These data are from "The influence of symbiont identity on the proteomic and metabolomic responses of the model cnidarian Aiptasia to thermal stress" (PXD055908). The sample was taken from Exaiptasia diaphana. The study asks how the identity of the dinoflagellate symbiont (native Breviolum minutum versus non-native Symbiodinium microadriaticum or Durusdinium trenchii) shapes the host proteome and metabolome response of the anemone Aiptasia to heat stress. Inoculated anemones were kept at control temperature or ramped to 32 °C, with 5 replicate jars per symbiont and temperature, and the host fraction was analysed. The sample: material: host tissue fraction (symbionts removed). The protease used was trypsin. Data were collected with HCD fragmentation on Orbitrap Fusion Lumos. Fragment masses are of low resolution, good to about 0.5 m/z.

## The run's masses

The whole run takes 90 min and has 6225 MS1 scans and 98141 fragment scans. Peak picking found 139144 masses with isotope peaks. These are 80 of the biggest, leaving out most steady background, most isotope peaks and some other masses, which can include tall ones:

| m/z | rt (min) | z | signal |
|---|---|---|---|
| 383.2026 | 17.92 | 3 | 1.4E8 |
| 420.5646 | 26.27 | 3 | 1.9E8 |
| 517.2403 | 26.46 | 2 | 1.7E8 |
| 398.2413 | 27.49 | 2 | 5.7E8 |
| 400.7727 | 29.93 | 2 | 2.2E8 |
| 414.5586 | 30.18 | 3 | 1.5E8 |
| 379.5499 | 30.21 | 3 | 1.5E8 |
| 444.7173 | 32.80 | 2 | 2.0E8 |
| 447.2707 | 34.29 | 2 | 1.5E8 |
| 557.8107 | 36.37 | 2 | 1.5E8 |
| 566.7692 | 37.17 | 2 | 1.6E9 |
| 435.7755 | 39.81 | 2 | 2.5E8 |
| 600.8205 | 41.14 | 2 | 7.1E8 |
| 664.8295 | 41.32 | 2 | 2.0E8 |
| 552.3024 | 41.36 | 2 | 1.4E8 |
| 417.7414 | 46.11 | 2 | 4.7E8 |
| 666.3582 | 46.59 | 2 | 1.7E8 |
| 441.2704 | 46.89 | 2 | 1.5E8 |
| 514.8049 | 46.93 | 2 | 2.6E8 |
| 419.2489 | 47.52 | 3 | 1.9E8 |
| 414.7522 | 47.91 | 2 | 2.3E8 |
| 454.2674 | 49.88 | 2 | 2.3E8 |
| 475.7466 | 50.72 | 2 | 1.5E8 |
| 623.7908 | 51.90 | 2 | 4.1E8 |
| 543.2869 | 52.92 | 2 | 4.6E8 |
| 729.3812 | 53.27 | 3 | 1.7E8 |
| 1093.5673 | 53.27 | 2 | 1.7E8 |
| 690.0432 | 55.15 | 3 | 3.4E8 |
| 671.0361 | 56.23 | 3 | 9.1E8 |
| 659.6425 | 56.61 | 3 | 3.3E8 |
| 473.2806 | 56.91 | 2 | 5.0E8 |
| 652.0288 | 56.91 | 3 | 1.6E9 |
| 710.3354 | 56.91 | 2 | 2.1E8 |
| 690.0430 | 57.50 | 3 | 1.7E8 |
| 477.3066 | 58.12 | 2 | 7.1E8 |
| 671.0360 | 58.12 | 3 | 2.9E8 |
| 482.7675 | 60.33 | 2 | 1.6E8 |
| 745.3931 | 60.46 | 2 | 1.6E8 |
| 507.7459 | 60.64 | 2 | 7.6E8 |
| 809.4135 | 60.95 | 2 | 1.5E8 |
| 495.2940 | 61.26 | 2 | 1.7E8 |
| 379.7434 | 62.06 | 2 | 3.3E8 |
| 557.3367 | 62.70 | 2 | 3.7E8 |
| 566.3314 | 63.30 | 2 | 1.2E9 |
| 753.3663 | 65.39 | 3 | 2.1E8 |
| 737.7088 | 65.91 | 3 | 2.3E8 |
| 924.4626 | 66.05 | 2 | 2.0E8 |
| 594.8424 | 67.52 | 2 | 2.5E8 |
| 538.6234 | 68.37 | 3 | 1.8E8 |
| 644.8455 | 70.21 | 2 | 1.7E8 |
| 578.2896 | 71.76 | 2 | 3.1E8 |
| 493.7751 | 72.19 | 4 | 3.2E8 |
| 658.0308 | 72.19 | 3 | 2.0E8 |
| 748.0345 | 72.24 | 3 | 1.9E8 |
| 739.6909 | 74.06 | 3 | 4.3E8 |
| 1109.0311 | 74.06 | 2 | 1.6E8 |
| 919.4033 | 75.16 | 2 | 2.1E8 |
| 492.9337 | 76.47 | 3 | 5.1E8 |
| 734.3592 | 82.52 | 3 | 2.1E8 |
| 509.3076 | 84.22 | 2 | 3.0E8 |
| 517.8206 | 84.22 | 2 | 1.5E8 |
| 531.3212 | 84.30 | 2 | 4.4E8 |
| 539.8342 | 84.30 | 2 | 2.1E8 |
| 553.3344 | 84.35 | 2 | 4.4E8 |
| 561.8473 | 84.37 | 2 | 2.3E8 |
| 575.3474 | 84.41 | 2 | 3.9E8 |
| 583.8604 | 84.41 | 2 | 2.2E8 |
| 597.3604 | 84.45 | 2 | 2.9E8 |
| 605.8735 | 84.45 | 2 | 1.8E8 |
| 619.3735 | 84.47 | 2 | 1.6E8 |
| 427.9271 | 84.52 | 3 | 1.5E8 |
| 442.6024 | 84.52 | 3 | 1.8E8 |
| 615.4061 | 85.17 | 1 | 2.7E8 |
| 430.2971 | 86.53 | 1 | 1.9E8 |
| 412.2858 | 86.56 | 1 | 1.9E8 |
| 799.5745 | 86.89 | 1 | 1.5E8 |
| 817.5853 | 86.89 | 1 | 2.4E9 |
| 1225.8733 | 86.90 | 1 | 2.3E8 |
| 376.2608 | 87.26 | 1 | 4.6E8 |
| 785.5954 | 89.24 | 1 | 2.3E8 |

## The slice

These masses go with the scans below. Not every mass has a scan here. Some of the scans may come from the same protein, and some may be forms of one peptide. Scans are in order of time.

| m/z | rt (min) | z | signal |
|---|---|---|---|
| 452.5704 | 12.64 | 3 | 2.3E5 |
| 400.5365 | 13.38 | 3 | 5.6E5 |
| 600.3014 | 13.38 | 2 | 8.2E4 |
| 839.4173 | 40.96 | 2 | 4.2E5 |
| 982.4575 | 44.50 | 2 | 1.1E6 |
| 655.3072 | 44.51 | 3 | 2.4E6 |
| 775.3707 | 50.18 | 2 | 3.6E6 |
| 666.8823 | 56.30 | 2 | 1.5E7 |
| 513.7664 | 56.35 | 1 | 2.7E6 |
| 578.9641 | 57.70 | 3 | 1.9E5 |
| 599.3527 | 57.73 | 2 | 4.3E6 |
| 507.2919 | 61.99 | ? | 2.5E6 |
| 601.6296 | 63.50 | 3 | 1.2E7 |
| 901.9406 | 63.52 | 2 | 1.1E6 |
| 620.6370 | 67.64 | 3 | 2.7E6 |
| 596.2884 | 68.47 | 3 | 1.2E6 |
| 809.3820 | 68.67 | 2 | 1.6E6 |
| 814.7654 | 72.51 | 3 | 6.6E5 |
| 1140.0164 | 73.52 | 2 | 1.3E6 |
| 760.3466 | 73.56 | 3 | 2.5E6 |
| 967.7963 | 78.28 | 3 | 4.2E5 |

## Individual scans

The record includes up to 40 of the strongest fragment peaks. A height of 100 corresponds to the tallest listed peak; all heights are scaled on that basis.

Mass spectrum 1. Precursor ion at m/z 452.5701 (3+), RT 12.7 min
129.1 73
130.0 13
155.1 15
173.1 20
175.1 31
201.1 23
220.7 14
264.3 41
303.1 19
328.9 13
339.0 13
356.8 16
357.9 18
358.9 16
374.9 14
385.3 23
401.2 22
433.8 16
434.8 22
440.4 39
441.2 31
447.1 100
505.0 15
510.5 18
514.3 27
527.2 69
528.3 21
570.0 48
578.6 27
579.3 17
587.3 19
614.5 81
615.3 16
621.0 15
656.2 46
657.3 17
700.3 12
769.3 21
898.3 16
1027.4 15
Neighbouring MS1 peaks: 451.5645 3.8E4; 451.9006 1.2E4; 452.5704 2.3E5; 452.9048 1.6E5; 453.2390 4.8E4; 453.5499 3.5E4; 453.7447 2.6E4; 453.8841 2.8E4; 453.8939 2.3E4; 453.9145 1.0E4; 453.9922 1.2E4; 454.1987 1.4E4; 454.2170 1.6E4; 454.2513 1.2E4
Peak identities: y1 = 175.1, y3++ or b4-H2O++ = 220.7, y4++ = 264.3, y2 = 303.1, y5++ = 328.9, y6++ = 385.3, y3 = 440.4, y8++ = 514.3, y4 = 527.2, y4 iso1 = 528.3, y9++ = 578.6, b5 = 587.3, y10++ = 614.5, y5 = 656.2, y5 iso1 = 657.3, b6 = 700.3, y6 = 769.3, y7 or b8-H2O = 898.3, y8 = 1027.4
Peptide call: KAEEELESHKR, probability 99%
Source protein: Tropomyosin (A0A913XTS2)

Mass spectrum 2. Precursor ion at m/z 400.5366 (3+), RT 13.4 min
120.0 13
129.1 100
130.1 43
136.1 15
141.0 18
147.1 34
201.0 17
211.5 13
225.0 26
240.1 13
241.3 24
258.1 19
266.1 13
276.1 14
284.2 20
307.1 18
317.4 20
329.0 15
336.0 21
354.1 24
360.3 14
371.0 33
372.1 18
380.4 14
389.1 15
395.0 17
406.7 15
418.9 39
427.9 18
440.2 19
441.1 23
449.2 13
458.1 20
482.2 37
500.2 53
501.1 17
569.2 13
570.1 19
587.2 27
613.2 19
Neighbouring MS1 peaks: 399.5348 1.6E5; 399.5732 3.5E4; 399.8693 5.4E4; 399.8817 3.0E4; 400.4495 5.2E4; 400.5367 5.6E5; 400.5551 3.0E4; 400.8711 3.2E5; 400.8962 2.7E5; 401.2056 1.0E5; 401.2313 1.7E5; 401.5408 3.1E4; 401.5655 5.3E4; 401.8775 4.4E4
Compared with scan 1, the neutral mass is about 156.10 Da lighter. The peaks in common include that scan's b5. Moved by the same mass: scan 1's y2 to 147.1 (y1 here), y3 to 284.2 (y2 here), y4 to 371.0 (y3 here), y5 to 500.2 (y4 here), y6 to 613.2 (y5 here).
Peak identities: y1-H2O = 129.1, y1 = 147.1, y2-H2O = 266.1, y2 = 284.2, y5++ = 307.1, y3 = 371.0, b4-H2O = 440.2, b4 = 458.1, y4 = 500.2, y4 iso1 = 501.1, b5-H2O = 569.2, b5 = 587.2, y5 = 613.2
Peptide call: KAEEELESHK, probability 99%
Source protein: Tropomyosin (A0A913XTS2)

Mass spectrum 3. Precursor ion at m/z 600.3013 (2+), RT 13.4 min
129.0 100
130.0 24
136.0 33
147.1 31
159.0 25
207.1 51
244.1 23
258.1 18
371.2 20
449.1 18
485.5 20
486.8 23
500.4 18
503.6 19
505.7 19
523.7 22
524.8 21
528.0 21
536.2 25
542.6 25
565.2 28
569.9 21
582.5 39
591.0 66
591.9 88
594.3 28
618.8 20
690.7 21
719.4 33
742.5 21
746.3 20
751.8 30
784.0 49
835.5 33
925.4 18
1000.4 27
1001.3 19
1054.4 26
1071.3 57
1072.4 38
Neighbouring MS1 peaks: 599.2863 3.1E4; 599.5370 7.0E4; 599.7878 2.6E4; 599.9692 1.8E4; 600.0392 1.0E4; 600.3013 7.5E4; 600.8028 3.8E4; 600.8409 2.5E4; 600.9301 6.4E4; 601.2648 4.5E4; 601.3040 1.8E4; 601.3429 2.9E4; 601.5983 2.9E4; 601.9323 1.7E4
The same neutral mass as scan 2, at another charge and at about the same time. Shared peaks include scan 2's y1, y3 and y4.
Peak identities: y1-H2O = 129.0, y1 = 147.1, y3 = 371.2, y4 = 500.4, y9++ = 536.2, precursor-H2O++ = 591.0, y6 = 742.5, y8 = 1000.4, y8 iso1 = 1001.3, y9-NH3 = 1054.4, y9 = 1071.3, y9 iso1 = 1072.4
Peptide call: KAEEELESHK, probability 99%
Source protein: Tropomyosin (A0A913XTS2)

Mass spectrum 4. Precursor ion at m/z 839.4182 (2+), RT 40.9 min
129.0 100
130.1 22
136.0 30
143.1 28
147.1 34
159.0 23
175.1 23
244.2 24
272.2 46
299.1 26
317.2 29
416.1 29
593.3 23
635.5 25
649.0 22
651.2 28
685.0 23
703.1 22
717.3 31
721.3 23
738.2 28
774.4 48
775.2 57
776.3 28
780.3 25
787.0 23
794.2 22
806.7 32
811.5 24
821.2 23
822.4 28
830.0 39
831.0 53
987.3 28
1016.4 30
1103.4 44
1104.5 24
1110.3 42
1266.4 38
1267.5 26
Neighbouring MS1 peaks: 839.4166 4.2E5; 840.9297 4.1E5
Peak identities: y1-H2O = 129.0, y1 = 147.1, imm. W = 159.0, b3 = 299.1, y3-H2O = 416.1, y5 = 651.2, y6-NH3 = 721.3, y6 = 738.2, y14++ = 775.2, b8 = 811.5, precursor-H2O++ = 830.0, y9 = 1110.3, y11 = 1266.4, y11 iso1 = 1267.5
Peptide call: KVAIGVENESGC[Carbamidomethyl]TWK, probability 95%
Source protein: Actinoporin (A0A2Z2DZ00)

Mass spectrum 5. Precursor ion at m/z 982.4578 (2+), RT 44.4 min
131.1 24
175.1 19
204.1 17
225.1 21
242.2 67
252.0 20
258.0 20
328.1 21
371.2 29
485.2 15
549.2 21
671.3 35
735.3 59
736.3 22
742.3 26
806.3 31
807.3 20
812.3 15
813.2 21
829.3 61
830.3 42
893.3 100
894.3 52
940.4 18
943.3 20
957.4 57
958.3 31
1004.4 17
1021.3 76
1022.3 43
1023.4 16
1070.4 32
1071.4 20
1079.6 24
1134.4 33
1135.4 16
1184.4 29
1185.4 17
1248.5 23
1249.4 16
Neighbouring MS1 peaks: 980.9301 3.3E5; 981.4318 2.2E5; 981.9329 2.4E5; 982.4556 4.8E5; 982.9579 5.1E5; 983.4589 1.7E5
Peak identities: y1 = 175.1, b2-NH3 = 225.1, b2 = 242.2, b3 = 371.2, y4 = 549.2, y6 = 735.3, y6 iso1 = 736.3, y7 = 806.3, y7 iso1 = 807.3, b7-H2O = 812.3, b7-NH3 = 813.2, y8 = 893.3, y8 iso1 = 894.3, b8 = 943.3, y9-NH3 = 1004.4, y9 = 1021.3, y9 iso1 = 1022.3, y10 = 1134.4, y10 iso1 = 1135.4, y11 = 1248.5, y11 iso1 = 1249.4
Peptide call: IQESEENLQSAGENM[Oxidation]IR, probability 99%
Source protein: Tropomyosin (A0A913XTS2)

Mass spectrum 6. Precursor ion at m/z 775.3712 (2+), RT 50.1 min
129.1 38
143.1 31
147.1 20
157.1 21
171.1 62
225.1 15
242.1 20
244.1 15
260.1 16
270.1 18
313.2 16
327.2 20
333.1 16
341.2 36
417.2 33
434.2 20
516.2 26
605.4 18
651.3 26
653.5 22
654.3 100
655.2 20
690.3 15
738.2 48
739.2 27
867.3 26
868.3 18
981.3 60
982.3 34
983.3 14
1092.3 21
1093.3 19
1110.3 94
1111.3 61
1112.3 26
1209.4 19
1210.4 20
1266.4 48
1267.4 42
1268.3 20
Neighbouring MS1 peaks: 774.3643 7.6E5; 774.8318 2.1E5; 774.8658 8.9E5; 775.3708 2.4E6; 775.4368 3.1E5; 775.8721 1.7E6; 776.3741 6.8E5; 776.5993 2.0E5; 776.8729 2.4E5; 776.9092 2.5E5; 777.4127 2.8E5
Relative to scan 4, the neutral mass is about 128.09 Da lighter. Recurring here: that scan's y1, y5, y6, y9 and y11. Shifted by that mass: that scan's b3 to 171.1 (b2 here).
Peak identities: y1-H2O = 129.1, a2 = 143.1, y1 = 147.1, b2 = 171.1, a4 = 313.2, y2 = 333.1, b4 = 341.2, y3-NH3 = 417.2, y3 or y7++ = 434.2, y10++ = 605.4, y5 = 651.3, y12++ = 690.3, y6 = 738.2, y6 iso1 = 739.2, y7 = 867.3, y7 iso1 = 868.3, y8 = 981.3, y8 iso1 = 982.3, y9-H2O = 1092.3, y9 = 1110.3, y9 iso1 = 1111.3, y10 = 1209.4, y11 = 1266.4, y11 iso1 = 1267.4
Peptide call: VAIGVENESGC[Carbamidomethyl]TWK, probability 99%
Source protein: Actinoporin (A0A2Z2DZ00)

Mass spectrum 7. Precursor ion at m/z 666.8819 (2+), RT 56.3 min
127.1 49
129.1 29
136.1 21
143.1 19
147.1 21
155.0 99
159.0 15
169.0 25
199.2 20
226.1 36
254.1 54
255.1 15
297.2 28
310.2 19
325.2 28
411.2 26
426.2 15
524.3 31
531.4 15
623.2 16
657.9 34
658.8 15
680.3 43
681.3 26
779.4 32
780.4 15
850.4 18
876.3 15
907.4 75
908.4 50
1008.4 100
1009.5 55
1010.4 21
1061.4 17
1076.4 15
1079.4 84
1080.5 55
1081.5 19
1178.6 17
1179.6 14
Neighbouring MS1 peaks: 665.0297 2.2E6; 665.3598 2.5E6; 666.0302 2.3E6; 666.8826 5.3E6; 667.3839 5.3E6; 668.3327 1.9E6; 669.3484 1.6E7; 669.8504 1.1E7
Peak identities: a2 = 127.1, y1-H2O = 129.1, imm. Y = 136.1, y1 = 147.1, b2 = 155.0, a3 = 226.1, b3 = 254.1, a4 = 297.2, y2 = 310.2, b4 = 325.2, y3 = 411.2, b5 = 426.2, y4 = 524.3, y11-H2O++ = 531.4, y5 = 623.2, precursor-H2O++ = 657.9, y6 = 680.3, y7 = 779.4, y7 iso1 = 780.4, y8 = 850.4, y9 = 907.4, y9 iso1 = 908.4, y10 = 1008.4, y10 iso1 = 1009.5, y11 = 1079.4, y11 iso1 = 1080.5, y12 = 1178.6, y12 iso1 = 1179.6
Peptide call: GPVATGAVGVLTYK, probability 99%
Source protein: a variant or close relative of Actinoporin (A0A2Z2DZ00)

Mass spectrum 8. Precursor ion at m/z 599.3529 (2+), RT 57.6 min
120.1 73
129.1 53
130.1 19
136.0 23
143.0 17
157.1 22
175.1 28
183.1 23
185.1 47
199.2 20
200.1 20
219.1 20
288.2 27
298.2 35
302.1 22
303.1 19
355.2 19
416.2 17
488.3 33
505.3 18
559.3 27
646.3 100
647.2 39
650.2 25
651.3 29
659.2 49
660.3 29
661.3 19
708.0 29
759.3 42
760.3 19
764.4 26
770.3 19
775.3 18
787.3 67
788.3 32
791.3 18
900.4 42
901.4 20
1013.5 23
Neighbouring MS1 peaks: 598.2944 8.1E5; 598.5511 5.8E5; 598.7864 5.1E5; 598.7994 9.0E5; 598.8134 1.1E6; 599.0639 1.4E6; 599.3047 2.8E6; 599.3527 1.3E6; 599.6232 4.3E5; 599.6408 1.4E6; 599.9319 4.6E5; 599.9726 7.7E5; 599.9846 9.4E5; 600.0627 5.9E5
Peak identities: a2 or y1-H2O = 157.1, y1 = 175.1, b2 = 185.1, b3 = 298.2, y2 = 303.1, y3 = 416.2, y5 = 659.2, b7-H2O = 764.4, y6-NH3 = 770.3, y6 = 787.3, y6 iso1 = 788.3, y7 = 900.4, y7 iso1 = 901.4, y8 = 1013.5
Peptide call: LALLQGE[Carbamidomethyl]LQR, probability 75%; alternatively none of these, probability 25%
Source protein: Tropomyosin (A0A913XTS2), if the peptide is right

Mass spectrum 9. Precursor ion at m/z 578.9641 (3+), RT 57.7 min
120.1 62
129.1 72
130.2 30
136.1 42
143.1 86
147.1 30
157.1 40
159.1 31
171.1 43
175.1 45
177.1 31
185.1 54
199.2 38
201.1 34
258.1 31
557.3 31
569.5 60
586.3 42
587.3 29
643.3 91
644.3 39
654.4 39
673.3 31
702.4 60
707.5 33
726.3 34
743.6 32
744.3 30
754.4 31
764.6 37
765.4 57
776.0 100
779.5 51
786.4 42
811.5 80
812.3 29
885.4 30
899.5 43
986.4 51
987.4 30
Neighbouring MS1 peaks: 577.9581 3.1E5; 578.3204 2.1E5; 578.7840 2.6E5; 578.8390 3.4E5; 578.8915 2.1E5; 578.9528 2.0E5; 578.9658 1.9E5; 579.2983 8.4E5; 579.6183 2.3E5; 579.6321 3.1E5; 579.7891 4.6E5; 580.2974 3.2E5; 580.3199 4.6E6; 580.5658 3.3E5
Peak identities: imm. F = 120.1, a2 or y1-H2O = 157.1, y1 = 175.1, b2 = 185.1, y5 = 643.3, y5 iso1 = 644.3, y11++ = 702.4, y12++ = 776.0, y13++ = 811.5
Peptide call: IAFM[Oxidation]QDELKPLEER, probability 90%
Source protein: Tropomyosin (A0A913XTS2)

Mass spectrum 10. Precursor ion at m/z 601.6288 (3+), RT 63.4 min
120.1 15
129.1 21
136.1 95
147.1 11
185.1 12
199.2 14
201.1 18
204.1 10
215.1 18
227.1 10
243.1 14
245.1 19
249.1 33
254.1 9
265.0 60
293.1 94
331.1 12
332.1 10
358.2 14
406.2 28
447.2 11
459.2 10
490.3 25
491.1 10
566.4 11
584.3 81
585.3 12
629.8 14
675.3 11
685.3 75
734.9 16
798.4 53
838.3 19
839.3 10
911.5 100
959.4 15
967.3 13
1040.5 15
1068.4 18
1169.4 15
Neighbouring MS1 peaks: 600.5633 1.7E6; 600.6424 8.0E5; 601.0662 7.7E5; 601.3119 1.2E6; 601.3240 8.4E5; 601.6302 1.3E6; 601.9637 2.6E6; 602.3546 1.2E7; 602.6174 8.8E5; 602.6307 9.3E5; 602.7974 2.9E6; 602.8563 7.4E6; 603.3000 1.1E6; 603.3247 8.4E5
Peak identities: y1-H2O = 129.1, imm. Y = 136.1, y1 = 147.1, y2 = 204.1, a2 = 249.1, y6 = 675.3, y7 = 838.3, y7 iso1 = 839.3, y8 = 967.3, y9 = 1068.4, y10 = 1169.4
Peptide call: YLDELTTEYDDIKGK, probability 99%
Source protein: Tropomyosin (A0A913XTS2)

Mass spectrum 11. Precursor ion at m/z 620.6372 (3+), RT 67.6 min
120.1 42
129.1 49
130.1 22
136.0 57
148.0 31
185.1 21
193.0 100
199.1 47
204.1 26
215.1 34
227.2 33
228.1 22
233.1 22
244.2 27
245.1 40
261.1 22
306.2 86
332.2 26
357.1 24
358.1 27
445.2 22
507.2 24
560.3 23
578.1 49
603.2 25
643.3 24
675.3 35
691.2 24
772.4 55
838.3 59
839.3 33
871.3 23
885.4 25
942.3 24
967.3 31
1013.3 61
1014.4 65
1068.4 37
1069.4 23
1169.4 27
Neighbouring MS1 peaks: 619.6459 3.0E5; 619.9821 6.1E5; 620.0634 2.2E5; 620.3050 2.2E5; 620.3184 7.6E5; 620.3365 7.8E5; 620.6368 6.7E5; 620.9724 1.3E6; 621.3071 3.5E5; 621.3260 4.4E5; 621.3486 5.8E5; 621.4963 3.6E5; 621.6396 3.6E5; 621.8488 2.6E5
Against scan 10, the neutral mass is about 57.03 Da heavier. The peaks in common include scan 10's y2, y6, y7, y8, y9 and y10.
Peak identities: y1-H2O = 129.1, imm. Y = 136.0, a1 = 193.0, y2 = 204.1, a2 = 306.2, y3 = 332.2, y9+++ = 357.1, y4 = 445.2, y5 = 560.3, b4 = 578.1, y6 = 675.3, b5 = 691.2, y7 = 838.3, y7 iso1 = 839.3, y8 = 967.3, y9 = 1068.4, y9 iso1 = 1069.4, y10 = 1169.4
Peptide call: [Carbamidomethyl]-YLDELTTEYDDIKGK, probability 65%; alternatively none of these, probability 35%
Source protein: Tropomyosin (A0A913XTS2), if the peptide is right

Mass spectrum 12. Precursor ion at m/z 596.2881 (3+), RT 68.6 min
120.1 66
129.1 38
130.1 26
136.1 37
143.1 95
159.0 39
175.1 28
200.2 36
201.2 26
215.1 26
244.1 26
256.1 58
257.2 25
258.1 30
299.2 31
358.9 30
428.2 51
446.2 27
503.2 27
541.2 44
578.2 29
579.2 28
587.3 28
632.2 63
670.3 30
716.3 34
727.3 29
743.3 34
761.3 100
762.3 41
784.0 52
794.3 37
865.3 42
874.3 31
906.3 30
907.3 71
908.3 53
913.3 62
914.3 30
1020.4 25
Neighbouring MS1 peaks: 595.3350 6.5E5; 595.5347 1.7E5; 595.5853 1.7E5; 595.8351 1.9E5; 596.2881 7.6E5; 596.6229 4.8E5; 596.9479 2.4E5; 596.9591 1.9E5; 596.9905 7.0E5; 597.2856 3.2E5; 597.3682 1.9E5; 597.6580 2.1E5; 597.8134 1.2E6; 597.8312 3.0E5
Peak identities: no ion series assigned
Peptide call: none found

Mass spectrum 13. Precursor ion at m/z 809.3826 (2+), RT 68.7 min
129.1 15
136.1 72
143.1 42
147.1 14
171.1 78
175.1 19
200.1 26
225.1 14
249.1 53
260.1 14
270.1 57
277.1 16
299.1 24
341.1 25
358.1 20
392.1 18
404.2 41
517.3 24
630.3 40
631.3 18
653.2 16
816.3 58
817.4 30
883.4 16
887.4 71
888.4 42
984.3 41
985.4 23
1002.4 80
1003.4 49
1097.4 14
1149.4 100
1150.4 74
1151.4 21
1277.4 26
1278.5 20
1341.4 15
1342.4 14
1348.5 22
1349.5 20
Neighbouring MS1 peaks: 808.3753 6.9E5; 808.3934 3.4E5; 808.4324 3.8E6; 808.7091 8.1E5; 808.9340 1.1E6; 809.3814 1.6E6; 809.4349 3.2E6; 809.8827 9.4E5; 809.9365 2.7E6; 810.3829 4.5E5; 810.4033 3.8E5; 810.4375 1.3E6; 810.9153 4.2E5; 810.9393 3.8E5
Against scan 10, the neutral mass is about 185.11 Da lighter. Recurring here: that scan's y1. Moved by the same mass: scan 10's y7 to 653.2 (y5 here), y9 to 883.4 (y7 here), y10 to 984.3 (y8 here).
Peak identities: y1-H2O = 129.1, y1 = 147.1, a2 = 249.1, y2 = 260.1, b2 = 277.1, y3-NH3 = 358.1, b3 = 392.1, y5 = 653.2, y7 = 883.4, y8 = 984.3, y8 iso1 = 985.4, y9 = 1097.4, y11 = 1341.4, y11 iso1 = 1342.4
Peptide call: YLDELTTEYDDIK, probability 99%
Source protein: Tropomyosin (A0A913XTS2)

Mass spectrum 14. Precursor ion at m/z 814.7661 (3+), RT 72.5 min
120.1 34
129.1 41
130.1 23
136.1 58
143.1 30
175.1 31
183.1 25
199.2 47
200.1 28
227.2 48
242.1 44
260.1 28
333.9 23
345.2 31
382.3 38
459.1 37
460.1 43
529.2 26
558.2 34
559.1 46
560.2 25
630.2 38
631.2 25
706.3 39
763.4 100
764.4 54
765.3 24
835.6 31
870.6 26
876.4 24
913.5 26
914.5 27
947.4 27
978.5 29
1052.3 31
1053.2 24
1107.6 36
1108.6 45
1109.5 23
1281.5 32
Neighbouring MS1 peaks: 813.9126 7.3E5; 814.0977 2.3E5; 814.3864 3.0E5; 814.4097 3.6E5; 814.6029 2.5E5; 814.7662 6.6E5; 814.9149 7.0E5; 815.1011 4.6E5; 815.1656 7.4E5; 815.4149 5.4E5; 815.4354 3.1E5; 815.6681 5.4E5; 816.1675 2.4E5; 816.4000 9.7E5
Peak identities: imm. F = 120.1, y1-H2O = 129.1, imm. Y = 136.1, a2 = 199.2, b2 = 227.2, b11++ = 630.2, y16++ = 870.6, a8 = 876.4, y8 = 913.5, y18++ = 978.5, y19++ = 1052.3, y20++ = 1108.6, y12 = 1281.5
Peptide call: LLLFESSNEKPGTLTNLSSYTK, probability 90%
Source protein: Heat shock protein 75 kDa, mitochondrial (A0A913XBT8)

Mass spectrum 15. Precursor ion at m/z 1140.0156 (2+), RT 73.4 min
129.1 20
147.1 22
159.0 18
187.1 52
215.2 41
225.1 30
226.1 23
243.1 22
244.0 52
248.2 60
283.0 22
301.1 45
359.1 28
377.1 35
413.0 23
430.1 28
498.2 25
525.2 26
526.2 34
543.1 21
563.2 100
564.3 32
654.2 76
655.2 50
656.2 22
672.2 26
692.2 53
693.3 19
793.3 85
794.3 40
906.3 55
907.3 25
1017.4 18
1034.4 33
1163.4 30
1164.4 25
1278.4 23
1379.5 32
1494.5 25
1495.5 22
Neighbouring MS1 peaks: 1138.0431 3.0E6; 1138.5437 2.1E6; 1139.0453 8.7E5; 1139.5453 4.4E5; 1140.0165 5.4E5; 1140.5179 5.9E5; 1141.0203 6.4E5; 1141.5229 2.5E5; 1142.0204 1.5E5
Peak identities: y1-H2O = 129.1, y1 = 147.1, imm. W = 159.0, a2 = 215.2, b2-H2O = 225.1, b2 = 243.1, y2 = 248.2, b3-NH3 = 283.0, y3-H2O = 359.1, y3 = 377.1, b5-H2O = 525.2, b5-NH3 = 526.2, b5 = 543.1, y4 = 563.2, y4 iso1 = 564.3, b6-H2O = 654.2, b6 = 672.2, y5 = 692.2, y5 iso1 = 693.3, y6 = 793.3, y6 iso1 = 794.3, y7 = 906.3, y7 iso1 = 907.3, y8-NH3 = 1017.4, y8 = 1034.4, y9 = 1163.4, y9 iso1 = 1164.4, y10 = 1278.4, y11 = 1379.5, y12 = 1494.5, y12 iso1 = 1495.5
Peptide call: ELGENELDTDEQLTEWETK, probability 99%
Source protein: Tropomyosin (A0A913XTS2)

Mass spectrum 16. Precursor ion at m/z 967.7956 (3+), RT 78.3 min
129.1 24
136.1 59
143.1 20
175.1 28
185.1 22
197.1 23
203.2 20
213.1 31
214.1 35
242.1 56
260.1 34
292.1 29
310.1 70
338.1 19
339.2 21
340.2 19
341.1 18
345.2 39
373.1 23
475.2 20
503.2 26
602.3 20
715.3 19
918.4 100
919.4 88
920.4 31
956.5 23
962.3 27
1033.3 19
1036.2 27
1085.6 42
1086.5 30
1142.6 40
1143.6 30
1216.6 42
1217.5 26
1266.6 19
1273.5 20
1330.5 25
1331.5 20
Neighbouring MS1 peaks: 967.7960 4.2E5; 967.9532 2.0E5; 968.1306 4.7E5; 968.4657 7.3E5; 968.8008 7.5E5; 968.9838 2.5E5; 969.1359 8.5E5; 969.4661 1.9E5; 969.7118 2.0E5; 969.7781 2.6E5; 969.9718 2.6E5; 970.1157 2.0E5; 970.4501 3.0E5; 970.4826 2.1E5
Peak identities: imm. Y = 136.1, y1 = 175.1, a2 = 214.1, b2 = 242.1, b5++ = 310.1, y2 = 338.1, b3-H2O = 339.2, b4-NH3 = 503.2, b5-NH3 = 602.3, b6-NH3 = 715.3, y7 = 918.4, y8 = 1033.3, y16++ = 1036.2, y17++ = 1085.6, y21++ = 1330.5
Peptide call: QIDYVLVYEEDDKEEDPQILEYR, probability 90%
Source protein: Anoctamin (A0A913YA37)

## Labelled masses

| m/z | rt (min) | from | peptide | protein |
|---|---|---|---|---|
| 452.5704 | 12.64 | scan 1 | KAEEELESHKR | Tropomyosin (A0A913XTS2) |
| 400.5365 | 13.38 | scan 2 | KAEEELESHK | Tropomyosin (A0A913XTS2) |
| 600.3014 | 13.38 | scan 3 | KAEEELESHK | Tropomyosin (A0A913XTS2) |
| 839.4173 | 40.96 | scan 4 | KVAIGVENESGC[Carbamidomethyl]TWK | Actinoporin (A0A2Z2DZ00) |
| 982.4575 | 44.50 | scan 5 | IQESEENLQSAGENM[Oxidation]IR | Tropomyosin (A0A913XTS2) |
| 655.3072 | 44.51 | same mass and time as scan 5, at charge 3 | IQESEENLQSAGENM[Oxidation]IR | Tropomyosin (A0A913XTS2) |
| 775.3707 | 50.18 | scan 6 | VAIGVENESGC[Carbamidomethyl]TWK | Actinoporin (A0A2Z2DZ00) |
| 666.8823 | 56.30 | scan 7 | GPVATGAVGVLTYK | a variant or close relative of Actinoporin (A0A2Z2DZ00) |
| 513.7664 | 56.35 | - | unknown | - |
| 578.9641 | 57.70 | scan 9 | IAFM[Oxidation]QDELKPLEER | Tropomyosin (A0A913XTS2) |
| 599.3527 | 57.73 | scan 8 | LALLQGE[Carbamidomethyl]LQR (uncertain) | Tropomyosin (A0A913XTS2), if the peptide is right |
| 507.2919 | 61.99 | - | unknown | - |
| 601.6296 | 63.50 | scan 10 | YLDELTTEYDDIKGK | Tropomyosin (A0A913XTS2) |
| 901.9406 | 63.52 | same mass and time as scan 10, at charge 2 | YLDELTTEYDDIKGK | Tropomyosin (A0A913XTS2) |
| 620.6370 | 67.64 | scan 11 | [Carbamidomethyl]-YLDELTTEYDDIKGK (uncertain) | Tropomyosin (A0A913XTS2), if the peptide is right |
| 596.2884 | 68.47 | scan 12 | unknown | - |
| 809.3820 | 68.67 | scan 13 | YLDELTTEYDDIK | Tropomyosin (A0A913XTS2) |
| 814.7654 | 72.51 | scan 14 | LLLFESSNEKPGTLTNLSSYTK | Heat shock protein 75 kDa, mitochondrial (A0A913XBT8) |
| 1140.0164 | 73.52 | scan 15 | ELGENELDTDEQLTEWETK | Tropomyosin (A0A913XTS2) |
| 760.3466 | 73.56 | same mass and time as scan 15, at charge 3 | ELGENELDTDEQLTEWETK | Tropomyosin (A0A913XTS2) |
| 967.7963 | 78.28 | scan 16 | QIDYVLVYEEDDKEEDPQILEYR | Anoctamin (A0A913YA37) |

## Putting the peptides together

- Scans 1, 2, 3, 5, 9, 10, 13 and 15: 7 peptides of Tropomyosin (A0A913XTS2). These scans cover residues 38-48, 87-105, 148-164, 183-196 and 210-224 of its 247 residues. Scans 8 and 11 may belong here too.
- Scans 4, 6 and 7: 3 peptides of Actinoporin (A0A2Z2DZ00) or of its close relatives.